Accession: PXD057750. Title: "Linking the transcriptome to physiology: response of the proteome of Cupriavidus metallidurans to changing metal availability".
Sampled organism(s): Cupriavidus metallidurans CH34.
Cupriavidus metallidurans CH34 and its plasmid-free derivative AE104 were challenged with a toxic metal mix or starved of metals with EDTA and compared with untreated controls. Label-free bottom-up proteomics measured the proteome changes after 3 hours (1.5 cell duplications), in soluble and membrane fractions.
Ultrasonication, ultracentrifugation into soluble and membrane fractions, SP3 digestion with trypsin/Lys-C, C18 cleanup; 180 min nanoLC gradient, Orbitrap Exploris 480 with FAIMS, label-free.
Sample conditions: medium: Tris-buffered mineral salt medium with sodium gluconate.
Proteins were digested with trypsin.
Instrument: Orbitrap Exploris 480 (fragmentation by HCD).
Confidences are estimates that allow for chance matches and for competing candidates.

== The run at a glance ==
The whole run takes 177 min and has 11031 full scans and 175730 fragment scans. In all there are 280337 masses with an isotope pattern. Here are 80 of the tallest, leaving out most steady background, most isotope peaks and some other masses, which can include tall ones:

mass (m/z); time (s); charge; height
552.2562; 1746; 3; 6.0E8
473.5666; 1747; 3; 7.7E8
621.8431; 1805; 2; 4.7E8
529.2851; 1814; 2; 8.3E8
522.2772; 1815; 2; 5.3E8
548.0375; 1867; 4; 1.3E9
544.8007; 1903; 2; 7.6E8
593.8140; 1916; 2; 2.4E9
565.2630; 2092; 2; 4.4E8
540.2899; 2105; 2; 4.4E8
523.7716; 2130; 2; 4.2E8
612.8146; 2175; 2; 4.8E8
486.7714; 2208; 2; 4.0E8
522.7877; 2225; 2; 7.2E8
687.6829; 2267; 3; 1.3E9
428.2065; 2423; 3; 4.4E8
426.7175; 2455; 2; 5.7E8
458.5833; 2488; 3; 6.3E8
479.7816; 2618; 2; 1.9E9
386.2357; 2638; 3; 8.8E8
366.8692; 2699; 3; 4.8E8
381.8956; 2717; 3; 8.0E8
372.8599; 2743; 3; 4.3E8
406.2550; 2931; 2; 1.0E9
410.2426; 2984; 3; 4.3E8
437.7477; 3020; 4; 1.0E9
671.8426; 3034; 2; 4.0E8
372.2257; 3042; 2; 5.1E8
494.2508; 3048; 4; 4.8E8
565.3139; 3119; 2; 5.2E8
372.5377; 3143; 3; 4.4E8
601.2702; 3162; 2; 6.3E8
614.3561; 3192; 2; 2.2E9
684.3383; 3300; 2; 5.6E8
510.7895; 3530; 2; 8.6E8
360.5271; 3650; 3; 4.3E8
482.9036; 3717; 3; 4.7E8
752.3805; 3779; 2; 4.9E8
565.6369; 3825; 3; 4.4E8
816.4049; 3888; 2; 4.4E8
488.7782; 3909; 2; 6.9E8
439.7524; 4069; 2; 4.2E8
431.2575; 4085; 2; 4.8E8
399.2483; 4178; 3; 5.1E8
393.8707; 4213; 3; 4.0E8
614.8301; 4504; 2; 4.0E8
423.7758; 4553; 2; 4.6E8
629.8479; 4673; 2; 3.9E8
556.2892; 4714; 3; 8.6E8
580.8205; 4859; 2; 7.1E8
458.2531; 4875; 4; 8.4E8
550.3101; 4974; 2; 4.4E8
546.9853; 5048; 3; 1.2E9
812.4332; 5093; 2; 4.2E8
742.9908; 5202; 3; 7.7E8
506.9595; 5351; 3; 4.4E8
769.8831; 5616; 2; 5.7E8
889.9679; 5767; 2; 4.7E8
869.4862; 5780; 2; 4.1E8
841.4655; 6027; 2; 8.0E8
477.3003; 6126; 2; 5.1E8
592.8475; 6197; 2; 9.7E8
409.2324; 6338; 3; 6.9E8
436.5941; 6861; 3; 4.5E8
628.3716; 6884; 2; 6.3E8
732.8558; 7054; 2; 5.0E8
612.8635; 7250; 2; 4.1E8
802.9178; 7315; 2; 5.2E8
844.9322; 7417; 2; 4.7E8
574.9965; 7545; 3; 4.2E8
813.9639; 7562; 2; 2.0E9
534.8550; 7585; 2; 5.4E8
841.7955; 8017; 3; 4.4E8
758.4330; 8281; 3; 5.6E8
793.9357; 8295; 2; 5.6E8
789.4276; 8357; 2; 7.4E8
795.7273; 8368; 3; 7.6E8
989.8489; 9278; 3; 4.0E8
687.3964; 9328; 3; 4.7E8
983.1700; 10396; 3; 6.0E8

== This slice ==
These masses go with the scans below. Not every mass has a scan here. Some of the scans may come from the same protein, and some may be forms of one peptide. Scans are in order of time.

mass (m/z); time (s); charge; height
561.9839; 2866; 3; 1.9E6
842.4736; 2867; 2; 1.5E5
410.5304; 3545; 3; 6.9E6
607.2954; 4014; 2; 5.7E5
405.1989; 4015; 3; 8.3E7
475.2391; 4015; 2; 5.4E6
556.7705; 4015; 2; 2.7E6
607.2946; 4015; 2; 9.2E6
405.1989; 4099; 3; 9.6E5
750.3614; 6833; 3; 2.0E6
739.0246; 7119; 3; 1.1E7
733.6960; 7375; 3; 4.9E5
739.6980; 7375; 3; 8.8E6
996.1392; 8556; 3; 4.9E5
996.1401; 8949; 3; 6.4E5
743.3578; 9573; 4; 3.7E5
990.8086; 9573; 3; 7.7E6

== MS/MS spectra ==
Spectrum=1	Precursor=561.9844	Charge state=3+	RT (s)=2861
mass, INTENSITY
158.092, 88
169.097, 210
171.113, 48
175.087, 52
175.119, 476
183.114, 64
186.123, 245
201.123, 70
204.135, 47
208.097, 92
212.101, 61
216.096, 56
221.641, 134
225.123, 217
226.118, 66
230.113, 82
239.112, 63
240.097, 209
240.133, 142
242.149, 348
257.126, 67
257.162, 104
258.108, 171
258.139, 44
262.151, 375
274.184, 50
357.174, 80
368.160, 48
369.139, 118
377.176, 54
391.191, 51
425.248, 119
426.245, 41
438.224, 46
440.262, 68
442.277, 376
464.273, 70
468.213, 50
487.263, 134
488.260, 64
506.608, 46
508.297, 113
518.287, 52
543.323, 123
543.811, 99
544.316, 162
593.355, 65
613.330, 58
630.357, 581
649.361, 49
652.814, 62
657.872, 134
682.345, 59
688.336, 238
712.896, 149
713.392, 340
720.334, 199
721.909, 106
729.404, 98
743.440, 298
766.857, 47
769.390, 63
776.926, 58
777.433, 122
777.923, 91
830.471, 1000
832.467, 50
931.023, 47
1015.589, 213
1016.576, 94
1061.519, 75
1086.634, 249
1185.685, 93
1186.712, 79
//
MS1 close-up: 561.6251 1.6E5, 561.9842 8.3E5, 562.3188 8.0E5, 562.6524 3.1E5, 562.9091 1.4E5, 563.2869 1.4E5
Identified fragments: {"y1-NH3+": 158.092, "internal PA": 169.097, "internal VA": 171.113, "y1+": 175.119, "internal SL-H2O": 183.114, "internal SL": 201.123, "y4++": 221.641, "b2-NH3+": 225.123, "internal QE-CO": 230.113, "internal QE-H2O": 240.097, "b2+": 242.149, "internal QQ": 257.126, "y2-NH3+": 257.162, "internal QE": 258.108, "y2+": 274.184, "internal QEV": 357.174, "y4-NH3+": 425.248, "y4+": 442.277, "y9++": 508.297, "y5+": 543.323, "y10++": 543.811, "y11++": 593.355, "y6-NH3+": 613.330, "y6+": 630.357, "y12-NH3++": 649.361, "y12++": 657.872, "y13-H2O++": 712.896, "y13-NH3++": 713.392, "y13++": 721.909, "y7+": 743.440, "y14-H2O++": 776.926, "y8+": 830.471, "y9+": 1015.589, "y10+": 1086.634, "y11+": 1185.685}
Best candidate: IQQEVAK[Carbamidomethyl]SLSTPAVR - highly likely

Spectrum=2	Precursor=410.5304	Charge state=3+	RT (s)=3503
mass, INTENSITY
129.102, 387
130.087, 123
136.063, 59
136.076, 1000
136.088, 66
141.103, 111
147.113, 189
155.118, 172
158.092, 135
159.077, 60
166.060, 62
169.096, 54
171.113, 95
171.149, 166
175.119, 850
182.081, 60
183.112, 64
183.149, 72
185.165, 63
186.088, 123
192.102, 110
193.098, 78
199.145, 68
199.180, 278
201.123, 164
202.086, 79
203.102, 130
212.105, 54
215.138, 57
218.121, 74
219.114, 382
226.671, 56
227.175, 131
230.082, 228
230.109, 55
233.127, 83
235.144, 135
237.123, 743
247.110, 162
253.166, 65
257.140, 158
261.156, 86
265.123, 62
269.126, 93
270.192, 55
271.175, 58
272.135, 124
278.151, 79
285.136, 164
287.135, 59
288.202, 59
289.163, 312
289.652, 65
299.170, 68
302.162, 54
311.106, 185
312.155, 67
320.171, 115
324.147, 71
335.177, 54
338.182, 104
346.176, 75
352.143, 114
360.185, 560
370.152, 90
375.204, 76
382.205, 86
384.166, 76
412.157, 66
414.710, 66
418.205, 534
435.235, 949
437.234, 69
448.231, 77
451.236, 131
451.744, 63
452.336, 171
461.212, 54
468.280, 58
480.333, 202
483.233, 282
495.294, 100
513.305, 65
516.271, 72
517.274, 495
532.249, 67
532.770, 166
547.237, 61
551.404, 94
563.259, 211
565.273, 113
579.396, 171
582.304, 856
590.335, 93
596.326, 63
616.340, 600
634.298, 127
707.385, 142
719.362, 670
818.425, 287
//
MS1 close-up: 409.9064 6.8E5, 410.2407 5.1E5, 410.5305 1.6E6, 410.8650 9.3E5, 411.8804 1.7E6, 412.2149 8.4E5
Identified fragments: {"Imm-Y": 136.076, "y1-NH3+": 158.092, "y1+": 175.119, "y3++": 218.121, "a2+": 237.123, "b2-H2O+": 247.110, "internal HF-CO": 257.140, "internal HF": 285.136, "internal YM[Oxidation]": 311.106, "y2-H2O+": 320.171, "y2+": 338.182, "y5++": 360.185, "b3+": 412.157, "y3-NH3+": 418.205, "y3+": 435.235, "y7-CH4SO++": 451.236, "y7++": 483.233, "internal YM[Oxidation]VH": 547.237, "y4-NH3+": 565.273, "y4+": 582.304, "y5+": 719.362, "y6+": 818.425}
Best candidate: TYM[Oxidation]VHFPYR - almost certain

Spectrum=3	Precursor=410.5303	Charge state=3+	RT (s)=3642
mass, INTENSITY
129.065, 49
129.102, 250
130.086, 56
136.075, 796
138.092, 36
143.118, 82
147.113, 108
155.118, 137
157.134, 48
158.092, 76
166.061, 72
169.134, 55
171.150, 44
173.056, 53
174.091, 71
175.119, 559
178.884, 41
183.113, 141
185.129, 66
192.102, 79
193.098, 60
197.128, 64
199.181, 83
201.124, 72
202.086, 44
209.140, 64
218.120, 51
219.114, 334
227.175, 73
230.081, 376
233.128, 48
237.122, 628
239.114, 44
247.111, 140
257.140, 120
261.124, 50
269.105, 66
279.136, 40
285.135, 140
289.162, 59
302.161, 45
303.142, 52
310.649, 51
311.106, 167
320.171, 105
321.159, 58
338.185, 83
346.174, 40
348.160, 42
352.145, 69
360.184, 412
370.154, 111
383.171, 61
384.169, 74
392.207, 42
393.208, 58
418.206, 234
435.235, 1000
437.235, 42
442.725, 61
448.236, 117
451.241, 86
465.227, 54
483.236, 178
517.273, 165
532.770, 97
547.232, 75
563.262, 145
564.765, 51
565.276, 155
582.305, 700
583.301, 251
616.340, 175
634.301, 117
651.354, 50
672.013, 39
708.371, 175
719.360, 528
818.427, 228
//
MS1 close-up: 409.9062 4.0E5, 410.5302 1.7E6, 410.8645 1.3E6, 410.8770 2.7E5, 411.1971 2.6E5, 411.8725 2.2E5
The same precursor as scan 2, but 2 min later. The peaks in common include scan 2's y2+, y3+, y3++, y4+, y5+, y5++, y6+ and y7++.
Identified fragments: {"Imm-Y": 136.075, "y1-NH3+": 158.092, "y1+": 175.119, "y3++": 218.120, "internal PY-CO": 233.128, "a2+": 237.122, "b2-H2O+": 247.111, "internal HF-CO": 257.140, "internal PY": 261.124, "internal HF": 285.135, "internal YM[Oxidation]": 311.106, "y2-H2O+": 320.171, "y2-NH3+": 321.159, "y2+": 338.185, "y5++": 360.184, "internal M[Oxidation]VH": 384.169, "y3-NH3+": 418.206, "y3+": 435.235, "y7-CH4SO++": 451.241, "y7++": 483.236, "y8-CH4SO++": 532.770, "internal YM[Oxidation]VH": 547.232, "y8++": 564.765, "y4-NH3+": 565.276, "y4+": 582.305, "y5+": 719.360, "y6+": 818.427}
Best candidate: TYM[Oxidation]VHFPYR - almost certain

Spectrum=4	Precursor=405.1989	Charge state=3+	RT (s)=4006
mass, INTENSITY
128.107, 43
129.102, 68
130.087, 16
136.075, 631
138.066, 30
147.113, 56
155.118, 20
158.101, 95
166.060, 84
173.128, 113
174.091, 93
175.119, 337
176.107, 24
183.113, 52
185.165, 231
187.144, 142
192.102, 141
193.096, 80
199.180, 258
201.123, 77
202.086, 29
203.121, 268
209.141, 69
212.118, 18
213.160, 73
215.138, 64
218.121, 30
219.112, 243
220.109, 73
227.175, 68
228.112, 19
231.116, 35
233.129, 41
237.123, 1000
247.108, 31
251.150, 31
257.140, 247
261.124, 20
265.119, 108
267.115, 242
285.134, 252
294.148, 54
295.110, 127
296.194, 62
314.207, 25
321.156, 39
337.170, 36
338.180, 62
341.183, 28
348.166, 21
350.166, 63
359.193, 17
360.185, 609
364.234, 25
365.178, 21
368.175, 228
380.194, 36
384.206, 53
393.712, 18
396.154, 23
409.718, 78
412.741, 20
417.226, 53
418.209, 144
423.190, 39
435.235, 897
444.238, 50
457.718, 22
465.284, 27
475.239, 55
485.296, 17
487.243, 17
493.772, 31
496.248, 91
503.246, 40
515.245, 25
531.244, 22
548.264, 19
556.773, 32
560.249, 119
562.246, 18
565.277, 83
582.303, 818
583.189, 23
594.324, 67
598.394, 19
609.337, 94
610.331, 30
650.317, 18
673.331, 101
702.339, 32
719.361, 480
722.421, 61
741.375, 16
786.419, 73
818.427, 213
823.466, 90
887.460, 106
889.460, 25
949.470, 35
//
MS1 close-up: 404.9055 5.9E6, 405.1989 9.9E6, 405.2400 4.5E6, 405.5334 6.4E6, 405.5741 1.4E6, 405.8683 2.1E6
Relative to scan 3, this peptide measures about 15.99 Da lighter. Recurring here: that scan's y1+, y2+, y3+, y3++, y4+, y5+, y5++ and y6+. Moved by the same mass, divided by the ion's charge: that scan's y7++ to 475.239, y8++ to 556.773.
Identified fragments: {"Imm-Y": 136.075, "y1+": 175.119, "internal MV-CO": 203.121, "y3++": 218.121, "internal MV": 231.116, "internal PY-CO": 233.129, "a2+": 237.123, "b2-H2O+": 247.108, "internal HF-CO": 257.140, "internal PY": 261.124, "b2+": 265.119, "internal YM-CO": 267.115, "internal HF": 285.134, "internal YM": 295.110, "y2-NH3+": 321.156, "y2+": 338.180, "y5++": 360.185, "internal MVH": 368.175, "internal VHF": 384.206, "b3+": 396.154, "y6++": 409.718, "y3-H2O+": 417.226, "y3-NH3+": 418.209, "y3+": 435.235, "y7++": 475.239, "internal MVHF": 515.245, "y8++": 556.773, "y4-NH3+": 565.277, "y4+": 582.303, "y5-NH3+": 702.339, "y5+": 719.361, "y6+": 818.427, "y7+": 949.470}
Best candidate: TYMVHFPYR - almost certain
Probably mixed in: ILVTLLHEM[Oxidation]K [z=3] - y1+ 147.113, b2+ 227.175, y2+ 294.148, y3+ 423.190, y4+ 560.249, y5+ 673.331, y6+ 786.419, y7+ 887.460

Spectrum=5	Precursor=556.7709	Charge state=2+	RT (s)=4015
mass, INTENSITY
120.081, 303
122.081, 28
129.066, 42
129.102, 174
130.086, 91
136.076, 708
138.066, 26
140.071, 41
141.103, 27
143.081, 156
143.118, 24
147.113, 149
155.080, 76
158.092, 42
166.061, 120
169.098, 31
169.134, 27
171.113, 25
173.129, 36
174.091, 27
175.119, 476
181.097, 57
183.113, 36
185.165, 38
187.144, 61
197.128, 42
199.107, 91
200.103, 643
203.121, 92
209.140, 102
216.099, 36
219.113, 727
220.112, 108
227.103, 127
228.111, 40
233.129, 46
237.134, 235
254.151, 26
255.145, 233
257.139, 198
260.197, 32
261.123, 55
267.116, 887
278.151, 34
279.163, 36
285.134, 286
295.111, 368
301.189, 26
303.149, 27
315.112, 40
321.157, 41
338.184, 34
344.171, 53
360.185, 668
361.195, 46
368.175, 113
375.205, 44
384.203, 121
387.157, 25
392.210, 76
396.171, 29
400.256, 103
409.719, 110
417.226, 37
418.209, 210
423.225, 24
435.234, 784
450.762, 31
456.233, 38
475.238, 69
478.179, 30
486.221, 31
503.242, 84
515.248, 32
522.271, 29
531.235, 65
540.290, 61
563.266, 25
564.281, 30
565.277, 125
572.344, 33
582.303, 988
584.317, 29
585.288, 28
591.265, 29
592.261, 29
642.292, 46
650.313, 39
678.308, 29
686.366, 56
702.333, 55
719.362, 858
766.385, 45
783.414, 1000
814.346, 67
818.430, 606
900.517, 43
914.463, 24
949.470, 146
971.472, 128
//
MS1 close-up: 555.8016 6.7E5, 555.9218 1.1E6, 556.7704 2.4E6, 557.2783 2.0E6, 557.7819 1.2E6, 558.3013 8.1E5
Compared with scan 4, the neutral mass is about 101.05 Da lighter. The two peak together, so the shorter may have broken off the longer in the ion source. Shared peaks include scan 4's y3+, y4+, y5+, y5++, y6+, y6++, y7+ and y7++. Moved by the same mass: scan 4's b3+ to 295.111 (b2+ here).
Identified fragments: {"Imm-F": 120.081, "Imm-Y": 136.076, "y1-NH3+": 158.092, "y1+": 175.119, "internal VH-CO": 209.140, "internal PY-CO": 233.129, "internal VH": 237.134, "internal HF-CO": 257.139, "internal PY": 261.123, "a2+": 267.116, "internal HF": 285.134, "b2+": 295.111, "y2-NH3+": 321.157, "y2+": 338.184, "y5++": 360.185, "internal MVH": 368.175, "internal VHF": 384.203, "y6++": 409.719, "y3-H2O+": 417.226, "y3-NH3+": 418.209, "y3+": 435.234, "y7++": 475.238, "a4+": 503.242, "b4+": 531.235, "y4-NH3+": 565.277, "y4+": 582.303, "a5+": 650.313, "b5+": 678.308, "y5-NH3+": 702.333, "y5+": 719.362, "y6+": 818.430, "y7+": 949.470}
Best candidate: YMVHFPYR - almost certain

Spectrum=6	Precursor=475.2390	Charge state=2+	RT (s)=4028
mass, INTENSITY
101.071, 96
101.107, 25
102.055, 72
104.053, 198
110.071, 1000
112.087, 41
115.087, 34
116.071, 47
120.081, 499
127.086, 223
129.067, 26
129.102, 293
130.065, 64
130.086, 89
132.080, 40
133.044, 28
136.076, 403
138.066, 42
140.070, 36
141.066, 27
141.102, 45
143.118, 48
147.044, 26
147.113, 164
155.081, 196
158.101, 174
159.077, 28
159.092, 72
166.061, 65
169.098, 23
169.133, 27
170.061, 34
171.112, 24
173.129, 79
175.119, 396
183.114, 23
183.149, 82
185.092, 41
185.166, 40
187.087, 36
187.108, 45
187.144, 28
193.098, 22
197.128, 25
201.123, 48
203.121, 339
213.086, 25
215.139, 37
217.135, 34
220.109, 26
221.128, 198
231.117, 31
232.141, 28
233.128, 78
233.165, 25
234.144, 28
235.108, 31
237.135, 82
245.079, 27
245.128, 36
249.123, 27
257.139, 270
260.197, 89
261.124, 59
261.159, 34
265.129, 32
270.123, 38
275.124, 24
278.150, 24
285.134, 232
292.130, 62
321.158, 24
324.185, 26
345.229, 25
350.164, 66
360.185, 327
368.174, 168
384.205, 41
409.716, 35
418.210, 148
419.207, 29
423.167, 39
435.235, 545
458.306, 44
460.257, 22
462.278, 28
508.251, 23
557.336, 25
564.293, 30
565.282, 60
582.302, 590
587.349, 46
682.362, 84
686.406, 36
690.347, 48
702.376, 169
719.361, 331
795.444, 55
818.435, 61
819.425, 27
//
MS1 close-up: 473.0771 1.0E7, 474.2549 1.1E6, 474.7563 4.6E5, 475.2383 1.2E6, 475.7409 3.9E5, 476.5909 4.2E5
Compared with scan 5, this peptide measures about 163.06 Da lighter. The two peak together, so the shorter may have broken off the longer in the ion source. Recurring here: that scan's y1+, y3+, y4+, y5+, y5++, y6+ and y6++. Shifted by that mass: scan 5's b4+ to 368.174 (b3+ here).
Identified fragments: {"Imm-M": 104.053, "Imm-H": 110.071, "Imm-R-NH3": 112.087, "Imm-F": 120.081, "Imm-Y": 136.076, "y1+": 175.119, "a2+": 203.121, "internal FP-CO": 217.135, "b2+": 231.117, "internal PY-CO": 233.128, "internal VH": 237.135, "internal FP": 245.128, "b4-H2O++": 249.123, "internal HF-CO": 257.139, "internal PY": 261.124, "internal HF": 285.134, "y2-NH3+": 321.158, "b3-H2O+": 350.164, "y5++": 360.185, "b3+": 368.174, "internal VHF": 384.205, "y6++": 409.716, "y3-NH3+": 418.210, "y3+": 435.235, "y4-H2O+": 564.293, "y4-NH3+": 565.282, "y4+": 582.302, "y5+": 719.361, "y6+": 818.435}
Best candidate: MVHFPYR - highly likely

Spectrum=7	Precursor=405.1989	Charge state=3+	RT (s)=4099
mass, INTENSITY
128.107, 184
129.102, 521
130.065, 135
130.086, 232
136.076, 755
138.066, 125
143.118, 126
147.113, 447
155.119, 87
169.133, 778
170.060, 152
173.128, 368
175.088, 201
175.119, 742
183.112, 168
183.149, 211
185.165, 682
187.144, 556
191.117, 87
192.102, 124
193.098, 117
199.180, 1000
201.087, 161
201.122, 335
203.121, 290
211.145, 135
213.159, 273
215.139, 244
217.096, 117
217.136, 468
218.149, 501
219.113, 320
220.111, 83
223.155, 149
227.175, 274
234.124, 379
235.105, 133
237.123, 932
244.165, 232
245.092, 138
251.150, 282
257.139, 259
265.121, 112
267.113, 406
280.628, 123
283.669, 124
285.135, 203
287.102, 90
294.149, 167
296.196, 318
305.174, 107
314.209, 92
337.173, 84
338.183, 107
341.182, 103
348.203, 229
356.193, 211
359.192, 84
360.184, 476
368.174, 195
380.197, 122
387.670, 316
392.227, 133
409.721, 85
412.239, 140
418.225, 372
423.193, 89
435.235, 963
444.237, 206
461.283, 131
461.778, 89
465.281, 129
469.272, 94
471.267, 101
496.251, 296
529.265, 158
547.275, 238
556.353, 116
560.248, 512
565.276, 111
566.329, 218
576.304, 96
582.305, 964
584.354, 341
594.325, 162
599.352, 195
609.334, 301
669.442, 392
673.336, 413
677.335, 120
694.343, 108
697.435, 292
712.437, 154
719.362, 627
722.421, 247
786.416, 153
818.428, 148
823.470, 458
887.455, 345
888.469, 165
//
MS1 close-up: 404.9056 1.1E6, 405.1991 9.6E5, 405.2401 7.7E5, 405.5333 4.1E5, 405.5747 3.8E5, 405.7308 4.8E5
Same precursor as scan 4, but 2 min later. Recurring here: scan 4's y1+, y2+, y3+, y4+, y5+, y5++, y6+ and y6++.
Identified fragments: {"Imm-Y": 136.076, "y1+": 175.119, "a2+": 237.123, "b2+": 265.121, "y2+": 338.183, "y5++": 360.184, "internal MVH": 368.174, "y6++": 409.721, "y3+": 435.235, "y4-NH3+": 565.276, "y4+": 582.305, "y5+": 719.362, "y6+": 818.428}
Best candidate: TYMVHFPYR - almost certain
Probably mixed in: ILVTLLHEM[Oxidation]K [z=3] - y1+ 147.113, b2+ 227.175, y2+ 294.149, y3+ 423.193, y4+ 560.248, y5+ 673.336, y6+ 786.416

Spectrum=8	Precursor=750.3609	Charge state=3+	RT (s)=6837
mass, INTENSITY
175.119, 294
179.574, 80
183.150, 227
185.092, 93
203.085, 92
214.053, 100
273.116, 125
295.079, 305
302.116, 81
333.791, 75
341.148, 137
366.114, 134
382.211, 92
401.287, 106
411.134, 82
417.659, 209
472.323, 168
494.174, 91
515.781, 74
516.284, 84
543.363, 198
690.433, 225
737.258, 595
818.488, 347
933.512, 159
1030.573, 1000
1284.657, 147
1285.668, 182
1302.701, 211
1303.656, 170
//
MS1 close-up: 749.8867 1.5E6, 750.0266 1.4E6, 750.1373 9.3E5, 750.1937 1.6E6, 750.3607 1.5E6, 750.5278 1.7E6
Identified fragments: {"y1+": 175.119, "b2+": 295.079, "b3-CH4SO+": 302.116, "internal PDQ": 341.148, "b3+": 366.114, "internal PIGN": 382.211, "y3+": 401.287, "y4+": 472.323, "b4+": 494.174, "y9++": 515.781, "y9++ 13C": 516.284, "y5+": 543.363, "y6+": 690.433, "b7+": 737.258, "y7+": 818.488, "y8+": 933.512, "y9+": 1030.573, "y12-H2O+": 1284.657, "y12-NH3+": 1285.668, "y12+": 1302.701}
Best candidate: M[Oxidation]M[Oxidation]AQGADPIGNTPDQFAALIR - almost certain

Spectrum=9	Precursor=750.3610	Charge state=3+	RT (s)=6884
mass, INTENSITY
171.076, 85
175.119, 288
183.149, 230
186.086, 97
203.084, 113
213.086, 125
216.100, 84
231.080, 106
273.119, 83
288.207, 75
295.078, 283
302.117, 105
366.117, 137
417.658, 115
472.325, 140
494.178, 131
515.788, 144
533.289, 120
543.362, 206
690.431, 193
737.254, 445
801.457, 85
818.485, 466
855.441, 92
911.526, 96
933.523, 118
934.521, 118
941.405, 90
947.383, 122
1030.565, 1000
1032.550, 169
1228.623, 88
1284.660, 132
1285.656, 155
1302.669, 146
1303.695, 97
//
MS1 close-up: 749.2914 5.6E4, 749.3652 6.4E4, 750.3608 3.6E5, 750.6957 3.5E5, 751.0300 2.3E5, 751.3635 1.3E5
Same precursor as scan 8. Shared peaks include scan 8's y1+, y4+, y5+, y6+, y7+, y8+, y9+ and y9++.
Identified fragments: {"y1+": 175.119, "internal QG": 186.086, "internal DP": 213.086, "internal NT": 216.100, "b2-CH4SO+": 231.080, "internal GNT": 273.119, "y2+": 288.207, "b2+": 295.078, "b3-CH4SO+": 302.117, "b3+": 366.117, "y4+": 472.325, "b4+": 494.178, "y9++": 515.788, "y5+": 543.362, "y6+": 690.431, "b7+": 737.254, "y7-NH3+": 801.457, "y7+": 818.485, "y8+": 933.523, "y8+ 13C": 934.521, "b9+": 947.383, "y9+": 1030.565, "y11-NH3+": 1228.623, "y12-H2O+": 1284.660, "y12-NH3+": 1285.656, "y12+": 1302.669}
Best candidate: M[Oxidation]M[Oxidation]AQGADPIGNTPDQFAALIR - almost certain

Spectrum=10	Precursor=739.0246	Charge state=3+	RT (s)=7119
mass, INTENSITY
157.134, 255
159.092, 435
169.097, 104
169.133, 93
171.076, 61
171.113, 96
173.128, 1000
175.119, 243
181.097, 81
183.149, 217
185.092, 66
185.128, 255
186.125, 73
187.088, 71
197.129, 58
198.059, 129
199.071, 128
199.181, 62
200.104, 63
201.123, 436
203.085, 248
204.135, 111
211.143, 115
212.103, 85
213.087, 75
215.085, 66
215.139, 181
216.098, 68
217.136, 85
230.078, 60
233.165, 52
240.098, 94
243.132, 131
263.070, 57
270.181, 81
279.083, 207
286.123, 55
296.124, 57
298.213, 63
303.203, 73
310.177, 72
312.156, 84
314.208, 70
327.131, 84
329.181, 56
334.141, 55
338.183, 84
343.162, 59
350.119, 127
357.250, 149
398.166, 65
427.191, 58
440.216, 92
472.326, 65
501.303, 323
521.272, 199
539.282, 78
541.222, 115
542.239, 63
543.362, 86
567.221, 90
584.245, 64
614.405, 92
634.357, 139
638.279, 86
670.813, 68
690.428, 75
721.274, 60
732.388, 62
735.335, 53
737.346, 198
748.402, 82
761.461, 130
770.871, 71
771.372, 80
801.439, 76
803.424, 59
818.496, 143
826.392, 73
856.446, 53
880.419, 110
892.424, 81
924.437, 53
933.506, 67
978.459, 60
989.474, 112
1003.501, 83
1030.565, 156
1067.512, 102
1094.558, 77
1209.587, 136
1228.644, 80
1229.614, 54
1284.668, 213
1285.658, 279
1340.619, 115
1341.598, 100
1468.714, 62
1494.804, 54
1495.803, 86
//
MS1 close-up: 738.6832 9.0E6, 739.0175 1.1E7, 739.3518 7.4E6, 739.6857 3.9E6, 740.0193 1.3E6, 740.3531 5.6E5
Identified fragments: {"y1+": 175.119, "b2-CH4SO+": 215.085, "b2+": 279.083, "b3-CH4SO+": 286.123, "b3+": 350.119, "y4+": 472.326, "b6-CH4SO+": 542.239, "y5+": 543.362, "y6+": 690.428, "y7+": 818.496, "y8+": 933.506, "y9+": 1030.565, "y12+": 1284.668, "y14+": 1494.804, "y14+ 13C": 1495.803}
Best candidate: MM[Oxidation]AQGADPIGNT[Dehydrated]PDQFAALIR - less likely; else M[Oxidation]MAQGADPIGNT[Dehydrated]PDQFAALIR - less likely

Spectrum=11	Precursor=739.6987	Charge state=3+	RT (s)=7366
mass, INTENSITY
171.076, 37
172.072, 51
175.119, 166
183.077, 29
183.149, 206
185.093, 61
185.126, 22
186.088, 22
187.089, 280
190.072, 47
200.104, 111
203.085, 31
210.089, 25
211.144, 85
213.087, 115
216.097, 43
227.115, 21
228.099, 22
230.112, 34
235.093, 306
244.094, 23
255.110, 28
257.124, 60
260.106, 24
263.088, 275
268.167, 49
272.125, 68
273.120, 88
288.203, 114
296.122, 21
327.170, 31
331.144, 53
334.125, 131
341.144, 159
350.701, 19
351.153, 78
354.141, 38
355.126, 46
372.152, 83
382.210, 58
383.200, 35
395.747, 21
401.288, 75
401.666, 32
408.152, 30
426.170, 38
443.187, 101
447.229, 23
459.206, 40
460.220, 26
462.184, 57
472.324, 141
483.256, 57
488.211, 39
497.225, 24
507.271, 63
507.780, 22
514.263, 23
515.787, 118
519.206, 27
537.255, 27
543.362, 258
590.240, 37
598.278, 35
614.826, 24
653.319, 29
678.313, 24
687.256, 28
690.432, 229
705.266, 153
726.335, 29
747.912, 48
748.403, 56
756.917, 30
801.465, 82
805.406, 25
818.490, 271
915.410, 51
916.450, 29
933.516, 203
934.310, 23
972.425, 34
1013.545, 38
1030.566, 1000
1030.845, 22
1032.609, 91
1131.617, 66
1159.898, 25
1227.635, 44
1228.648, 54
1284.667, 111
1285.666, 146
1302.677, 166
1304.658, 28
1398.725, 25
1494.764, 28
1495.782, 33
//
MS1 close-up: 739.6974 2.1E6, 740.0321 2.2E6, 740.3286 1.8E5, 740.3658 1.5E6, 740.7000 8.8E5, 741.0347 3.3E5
Relative to scan 8, the neutral mass is about 31.99 Da lighter. Recurring here: that scan's y4+, y5+, y6+, y7+, y8+, y9+, y9++ and y12+. Moved by the same mass: that scan's b2+ to 263.088, b3+ to 334.125, b4+ to 462.184, b7+ to 705.266.
Identified fragments: {"internal GN": 172.072, "y1+": 175.119, "internal PI-CO": 183.149, "internal DP-CO": 185.093, "internal QG": 186.088, "internal AQ": 200.104, "internal MA": 203.085, "internal PI": 211.144, "internal DP": 213.087, "internal NT": 216.097, "a2+": 235.093, "internal DQ": 244.094, "internal GNT-H2O": 255.110, "internal AQG": 257.124, "b2+": 263.088, "internal PIG": 268.167, "internal GNT": 273.120, "y2+": 288.203, "internal MAQ": 331.144, "b3+": 334.125, "internal PDQ": 341.144, "internal QGAD": 372.152, "internal PIGN": 382.210, "y3+": 401.288, "b4+": 462.184, "y4+": 472.324, "internal PIGNT": 483.256, "internal PDQF": 488.211, "y9-NH3++": 507.271, "y9++": 515.787, "b5+": 519.206, "y5+": 543.362, "b6+": 590.240, "y11-NH3++": 614.826, "b7-H2O+": 687.256, "y6+": 690.432, "b7+": 705.266, "y14-H2O++": 747.912, "y14-NH3++": 748.403, "y14++": 756.917, "y7-NH3+": 801.465, "y7+": 818.490, "b9+": 915.410, "y8+": 933.516, "b10+": 972.425, "y9-NH3+": 1013.545, "y9+": 1030.566, "y10+": 1131.617, "y12-H2O+": 1284.667, "y12-H2O+ 13C": 1285.666, "y12+": 1302.677, "y13-NH3+": 1398.725, "y14-NH3+": 1495.782}
Best candidate: MMAQGADPIGNTPDQFAALIR - almost certain

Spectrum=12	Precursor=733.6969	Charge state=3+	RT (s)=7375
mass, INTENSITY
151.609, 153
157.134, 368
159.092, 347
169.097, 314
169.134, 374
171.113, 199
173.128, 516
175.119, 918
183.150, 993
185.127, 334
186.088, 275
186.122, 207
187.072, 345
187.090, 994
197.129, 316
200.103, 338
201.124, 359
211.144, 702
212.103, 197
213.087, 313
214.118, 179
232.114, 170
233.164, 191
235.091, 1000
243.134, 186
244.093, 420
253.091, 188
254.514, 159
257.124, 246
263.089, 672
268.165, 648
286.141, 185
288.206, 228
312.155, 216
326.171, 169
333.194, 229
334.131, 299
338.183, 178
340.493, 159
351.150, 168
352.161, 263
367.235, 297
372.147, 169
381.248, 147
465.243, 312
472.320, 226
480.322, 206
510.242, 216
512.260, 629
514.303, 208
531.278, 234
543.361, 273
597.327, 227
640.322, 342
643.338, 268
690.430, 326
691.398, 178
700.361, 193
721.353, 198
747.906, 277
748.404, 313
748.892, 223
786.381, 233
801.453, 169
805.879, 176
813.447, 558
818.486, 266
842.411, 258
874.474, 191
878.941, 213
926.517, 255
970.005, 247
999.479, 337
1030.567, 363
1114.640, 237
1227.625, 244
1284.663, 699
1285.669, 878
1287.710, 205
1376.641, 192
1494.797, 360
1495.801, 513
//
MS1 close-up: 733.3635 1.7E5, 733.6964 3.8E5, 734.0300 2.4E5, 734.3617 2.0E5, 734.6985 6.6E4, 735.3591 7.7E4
Compared with scan 11, this peptide measures about 18.01 Da lighter. Recurring here: scan 11's b3+, y1+, y2+, y4+, y5+, y6+, y7+ and y9+. Shifted by that mass, divided by the ion's charge: scan 11's y12+ to 1284.663, y14++ to 747.906.
Identified fragments: {"y1+": 175.119, "a2+": 235.091, "internal GAD": 244.093, "internal AQG": 257.124, "b2+": 263.089, "internal PIG": 268.165, "y2+": 288.206, "internal DPI": 326.171, "b3+": 334.131, "internal GNT[Dehydrated]P": 352.161, "internal PIGNT[Dehydrated]": 465.243, "y4+": 472.320, "y5+": 543.361, "y6+": 690.430, "y14++": 747.906, "y14++ 13C": 748.404, "y7-NH3+": 801.453, "y7+": 818.486, "y9+": 1030.567, "y12+": 1284.663, "y12+ 13C": 1285.669, "y14+": 1494.797, "y14+ 13C": 1495.801}
Best candidate: MMAQGADPIGNT[Dehydrated]PDQFAALIR - highly likely

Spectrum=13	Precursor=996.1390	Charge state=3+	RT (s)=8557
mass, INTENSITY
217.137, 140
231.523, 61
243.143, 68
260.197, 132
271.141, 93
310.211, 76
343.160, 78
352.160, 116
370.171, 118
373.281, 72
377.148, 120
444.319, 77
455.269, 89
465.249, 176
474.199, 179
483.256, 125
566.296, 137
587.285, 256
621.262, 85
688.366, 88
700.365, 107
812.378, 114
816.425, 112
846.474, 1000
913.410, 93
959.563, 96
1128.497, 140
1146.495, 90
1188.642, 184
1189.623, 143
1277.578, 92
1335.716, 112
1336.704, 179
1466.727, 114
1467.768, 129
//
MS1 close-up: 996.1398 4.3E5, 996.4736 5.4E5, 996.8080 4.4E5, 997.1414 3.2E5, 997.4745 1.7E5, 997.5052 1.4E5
Identified fragments: {"y2+": 260.197, "internal DNL": 343.160, "b5-H2O+": 352.160, "b5+": 370.171, "y3+": 373.281, "internal TM[Oxidation]Q": 377.148, "y4+": 444.319, "b6-H2O+": 465.249, "internal PSSMA": 474.199, "b6+": 483.256, "b7-H2O+": 566.296, "internal PSSMAL": 587.285, "y8+": 846.474, "b10-H2O+": 913.410, "y9+": 959.563, "b13-H2O+": 1128.497, "b13+": 1146.495, "y11+": 1188.642, "y12+": 1335.716, "y13+": 1466.727}
Best candidate: GSGPALTDMTGGTM[Oxidation]QVMFDNLPSSMALIK - about even; else GSGPALTDMTGGTMQVM[Oxidation]FDNLPSSMALIK - less likely

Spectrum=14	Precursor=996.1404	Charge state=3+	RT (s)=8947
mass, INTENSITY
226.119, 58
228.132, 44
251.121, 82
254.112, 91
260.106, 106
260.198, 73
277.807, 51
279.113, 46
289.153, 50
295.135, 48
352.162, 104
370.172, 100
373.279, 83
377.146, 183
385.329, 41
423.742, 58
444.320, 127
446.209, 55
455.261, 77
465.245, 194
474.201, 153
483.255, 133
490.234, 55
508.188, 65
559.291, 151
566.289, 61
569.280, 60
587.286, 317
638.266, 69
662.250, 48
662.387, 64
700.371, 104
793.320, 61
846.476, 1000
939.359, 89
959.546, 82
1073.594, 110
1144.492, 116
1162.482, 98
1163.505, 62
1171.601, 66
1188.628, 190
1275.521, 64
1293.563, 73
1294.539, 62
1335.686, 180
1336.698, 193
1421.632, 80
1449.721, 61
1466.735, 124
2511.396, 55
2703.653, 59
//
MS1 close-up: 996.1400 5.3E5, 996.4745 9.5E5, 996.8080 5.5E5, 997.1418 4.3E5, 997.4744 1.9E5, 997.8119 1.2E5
Identified fragments: {"internal GPA": 226.119, "internal QV": 228.132, "internal MF-CO": 251.121, "internal MQ": 260.106, "y2+": 260.198, "internal MF": 279.113, "b5-H2O+": 352.162, "b5+": 370.172, "y3+": 373.279, "internal FDN": 377.146, "y8++": 423.742, "y4+": 444.320, "a6+": 455.261, "b6-H2O+": 465.245, "internal PSSMA": 474.201, "b6+": 483.255, "internal MFDN": 508.188, "b7-H2O+": 566.289, "internal PSSMAL": 587.286, "y6+": 662.387, "y8+": 846.476, "y9+": 959.546, "y10+": 1073.594, "b13-H2O+": 1144.492, "b13+": 1162.482, "y11-NH3+": 1171.601, "y11+": 1188.628, "b14-H2O+": 1275.521, "b14+": 1293.563, "y12+": 1335.686, "y12+ 13C": 1336.698, "b15+": 1421.632, "y13-NH3+": 1449.721, "y13+": 1466.735}
Best candidate: GSGPALTDM[Oxidation]TGGTMQVMFDNLPSSMALIK - highly likely; else GSGPALTDMTGGTM[Oxidation]QVMFDNLPSSMALIK - less likely

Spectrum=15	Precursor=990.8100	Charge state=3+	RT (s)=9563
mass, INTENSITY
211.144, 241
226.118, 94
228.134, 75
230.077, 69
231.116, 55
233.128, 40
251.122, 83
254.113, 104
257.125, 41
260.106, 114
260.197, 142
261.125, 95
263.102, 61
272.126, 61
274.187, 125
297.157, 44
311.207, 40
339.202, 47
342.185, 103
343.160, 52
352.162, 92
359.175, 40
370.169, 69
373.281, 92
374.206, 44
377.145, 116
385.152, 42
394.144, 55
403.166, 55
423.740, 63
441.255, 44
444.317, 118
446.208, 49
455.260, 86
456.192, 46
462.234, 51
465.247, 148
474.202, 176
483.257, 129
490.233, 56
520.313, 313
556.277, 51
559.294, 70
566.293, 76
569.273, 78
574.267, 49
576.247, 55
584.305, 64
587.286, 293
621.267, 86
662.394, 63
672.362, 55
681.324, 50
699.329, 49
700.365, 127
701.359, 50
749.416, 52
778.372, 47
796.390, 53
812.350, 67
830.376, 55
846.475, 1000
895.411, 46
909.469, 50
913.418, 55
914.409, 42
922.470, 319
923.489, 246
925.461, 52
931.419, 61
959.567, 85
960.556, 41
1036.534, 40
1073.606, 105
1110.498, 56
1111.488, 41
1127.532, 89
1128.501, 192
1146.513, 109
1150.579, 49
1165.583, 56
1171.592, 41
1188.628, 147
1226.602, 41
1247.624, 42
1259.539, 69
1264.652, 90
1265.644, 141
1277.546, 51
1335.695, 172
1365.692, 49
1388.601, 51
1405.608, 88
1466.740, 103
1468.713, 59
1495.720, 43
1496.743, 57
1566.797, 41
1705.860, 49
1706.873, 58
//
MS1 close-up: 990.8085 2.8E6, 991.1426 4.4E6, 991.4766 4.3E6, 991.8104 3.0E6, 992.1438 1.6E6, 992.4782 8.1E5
Compared with scan 14, this peptide measures about 15.99 Da lighter. Recurring here: scan 14's y6+, y8+, y8++, y9+, y10+, y11+, y12+ and y13+. Moved by the same mass: scan 14's b13+ to 1146.513, b14+ to 1277.546.
Identified fragments: {"internal LP": 211.144, "internal GPA": 226.118, "internal QV": 228.134, "internal DN": 230.077, "internal VM": 231.116, "internal PSS-H2O": 254.113, "internal MQ": 260.106, "y2+": 260.197, "internal FD": 263.102, "internal PSS": 272.126, "internal GPAL": 339.202, "internal DNL": 343.160, "b5-H2O+": 352.162, "internal MQV": 359.175, "b5+": 370.169, "y3+": 373.281, "internal FDN": 377.145, "internal MFD": 394.144, "internal PSSM": 403.166, "y8++": 423.740, "y4+": 444.317, "a6+": 455.260, "b6-H2O+": 465.247, "internal PSSMA": 474.202, "b6+": 483.257, "internal FDNL": 490.233, "b7-H2O+": 566.293, "b7+": 584.305, "internal PSSMAL": 587.286, "y6+": 662.394, "b8-H2O+": 681.324, "b8+": 699.329, "y7+": 749.416, "b9-H2O+": 812.350, "b9+": 830.376, "y8+": 846.475, "b10-H2O+": 913.418, "b10+": 931.419, "y9+": 959.567, "y10+": 1073.606, "y21-H2O++": 1127.532, "b13-H2O+": 1128.501, "b13+": 1146.513, "y11-NH3+": 1171.592, "y11+": 1188.628, "b14-H2O+": 1259.539, "b14+": 1277.546, "y12+": 1335.695, "b15+": 1405.608, "y13+": 1466.740}
Best candidate: GSGPALTDMTGGTMQVMFDNLPSSMALIK - almost certain

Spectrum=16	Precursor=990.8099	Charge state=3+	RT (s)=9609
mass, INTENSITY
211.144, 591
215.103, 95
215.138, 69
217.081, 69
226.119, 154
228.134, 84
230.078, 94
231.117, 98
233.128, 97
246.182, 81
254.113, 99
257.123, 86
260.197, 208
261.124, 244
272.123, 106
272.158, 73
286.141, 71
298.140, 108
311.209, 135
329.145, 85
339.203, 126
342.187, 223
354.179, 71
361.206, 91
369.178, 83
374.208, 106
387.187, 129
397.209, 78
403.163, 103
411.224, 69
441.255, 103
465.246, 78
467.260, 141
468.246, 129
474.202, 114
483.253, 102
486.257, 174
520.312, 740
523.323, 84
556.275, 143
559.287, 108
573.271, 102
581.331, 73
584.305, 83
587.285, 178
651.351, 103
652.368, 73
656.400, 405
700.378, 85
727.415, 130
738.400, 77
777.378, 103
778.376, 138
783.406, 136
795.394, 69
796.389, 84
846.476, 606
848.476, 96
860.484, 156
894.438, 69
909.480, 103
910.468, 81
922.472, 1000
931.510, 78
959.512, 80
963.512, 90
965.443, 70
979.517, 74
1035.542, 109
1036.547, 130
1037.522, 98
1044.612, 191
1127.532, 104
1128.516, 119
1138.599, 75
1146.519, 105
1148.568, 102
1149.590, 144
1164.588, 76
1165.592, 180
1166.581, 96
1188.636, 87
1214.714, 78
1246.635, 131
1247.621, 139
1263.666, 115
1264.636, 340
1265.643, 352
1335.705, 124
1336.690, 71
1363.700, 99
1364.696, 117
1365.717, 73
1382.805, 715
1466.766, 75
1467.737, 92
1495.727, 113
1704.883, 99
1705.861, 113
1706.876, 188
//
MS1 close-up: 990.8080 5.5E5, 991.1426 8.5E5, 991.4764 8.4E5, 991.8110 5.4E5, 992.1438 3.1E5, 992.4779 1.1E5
The same precursor as scan 15. Recurring here: scan 15's b6+, b7+, b13+, y2+, y8+, y11+, y12+ and y13+.
Identified fragments: {"y2+": 260.197, "b6-H2O+": 465.246, "b6+": 483.253, "b7+": 584.305, "y14++": 783.406, "y8+": 846.476, "y21-H2O++": 1127.532, "b13-H2O+": 1128.516, "b13+": 1146.519, "y11+": 1188.636, "y12+": 1335.705, "y13+": 1466.766}
Best candidate: GSGPALTDMTGGTMQVMFDNLPSSMALIK - highly likely

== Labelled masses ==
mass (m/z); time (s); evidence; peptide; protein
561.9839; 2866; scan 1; IQQEVAK[Carbamidomethyl]SLSTPAVR; bug
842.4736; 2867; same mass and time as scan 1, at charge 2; IQQEVAK[Carbamidomethyl]SLSTPAVR; bug
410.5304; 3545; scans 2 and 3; TYM[Oxidation]VHFPYR; bug
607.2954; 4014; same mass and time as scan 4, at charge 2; TYMVHFPYR; bug
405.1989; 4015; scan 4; TYMVHFPYR; bug
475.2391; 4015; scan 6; MVHFPYR; bug
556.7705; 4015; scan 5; YMVHFPYR; bug
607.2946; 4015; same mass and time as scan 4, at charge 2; TYMVHFPYR; bug
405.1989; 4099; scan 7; TYMVHFPYR; bug
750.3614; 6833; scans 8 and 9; M[Oxidation]M[Oxidation]AQGADPIGNTPDQFAALIR; bug
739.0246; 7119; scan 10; MM[Oxidation]AQGADPIGNT[Dehydrated]PDQFAALIR (only a guess); bug, if the peptide is right
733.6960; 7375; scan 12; MMAQGADPIGNT[Dehydrated]PDQFAALIR; bug
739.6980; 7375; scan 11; MMAQGADPIGNTPDQFAALIR; bug
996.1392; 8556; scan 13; GSGPALTDMTGGTM[Oxidation]QVMFDNLPSSMALIK (site uncertain); bug
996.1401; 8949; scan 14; GSGPALTDM[Oxidation]TGGTMQVMFDNLPSSMALIK (site uncertain); bug
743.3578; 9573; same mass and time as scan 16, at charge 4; GSGPALTDMTGGTMQVMFDNLPSSMALIK; bug
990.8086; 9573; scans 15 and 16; GSGPALTDMTGGTMQVMFDNLPSSMALIK; bug

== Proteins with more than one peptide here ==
- Scans 1, 2, 3, 4, 5, 6, 7, 8, 9, 11, 12, 13, 14, 15 and 16: 6 peptides of Extra-cytoplasmic Solute Receptor protein (bug, Q1LIK9). These scans cover residues 186-223, 278-292 and 295-315 of its 333 residues. Scan 10 may belong here too.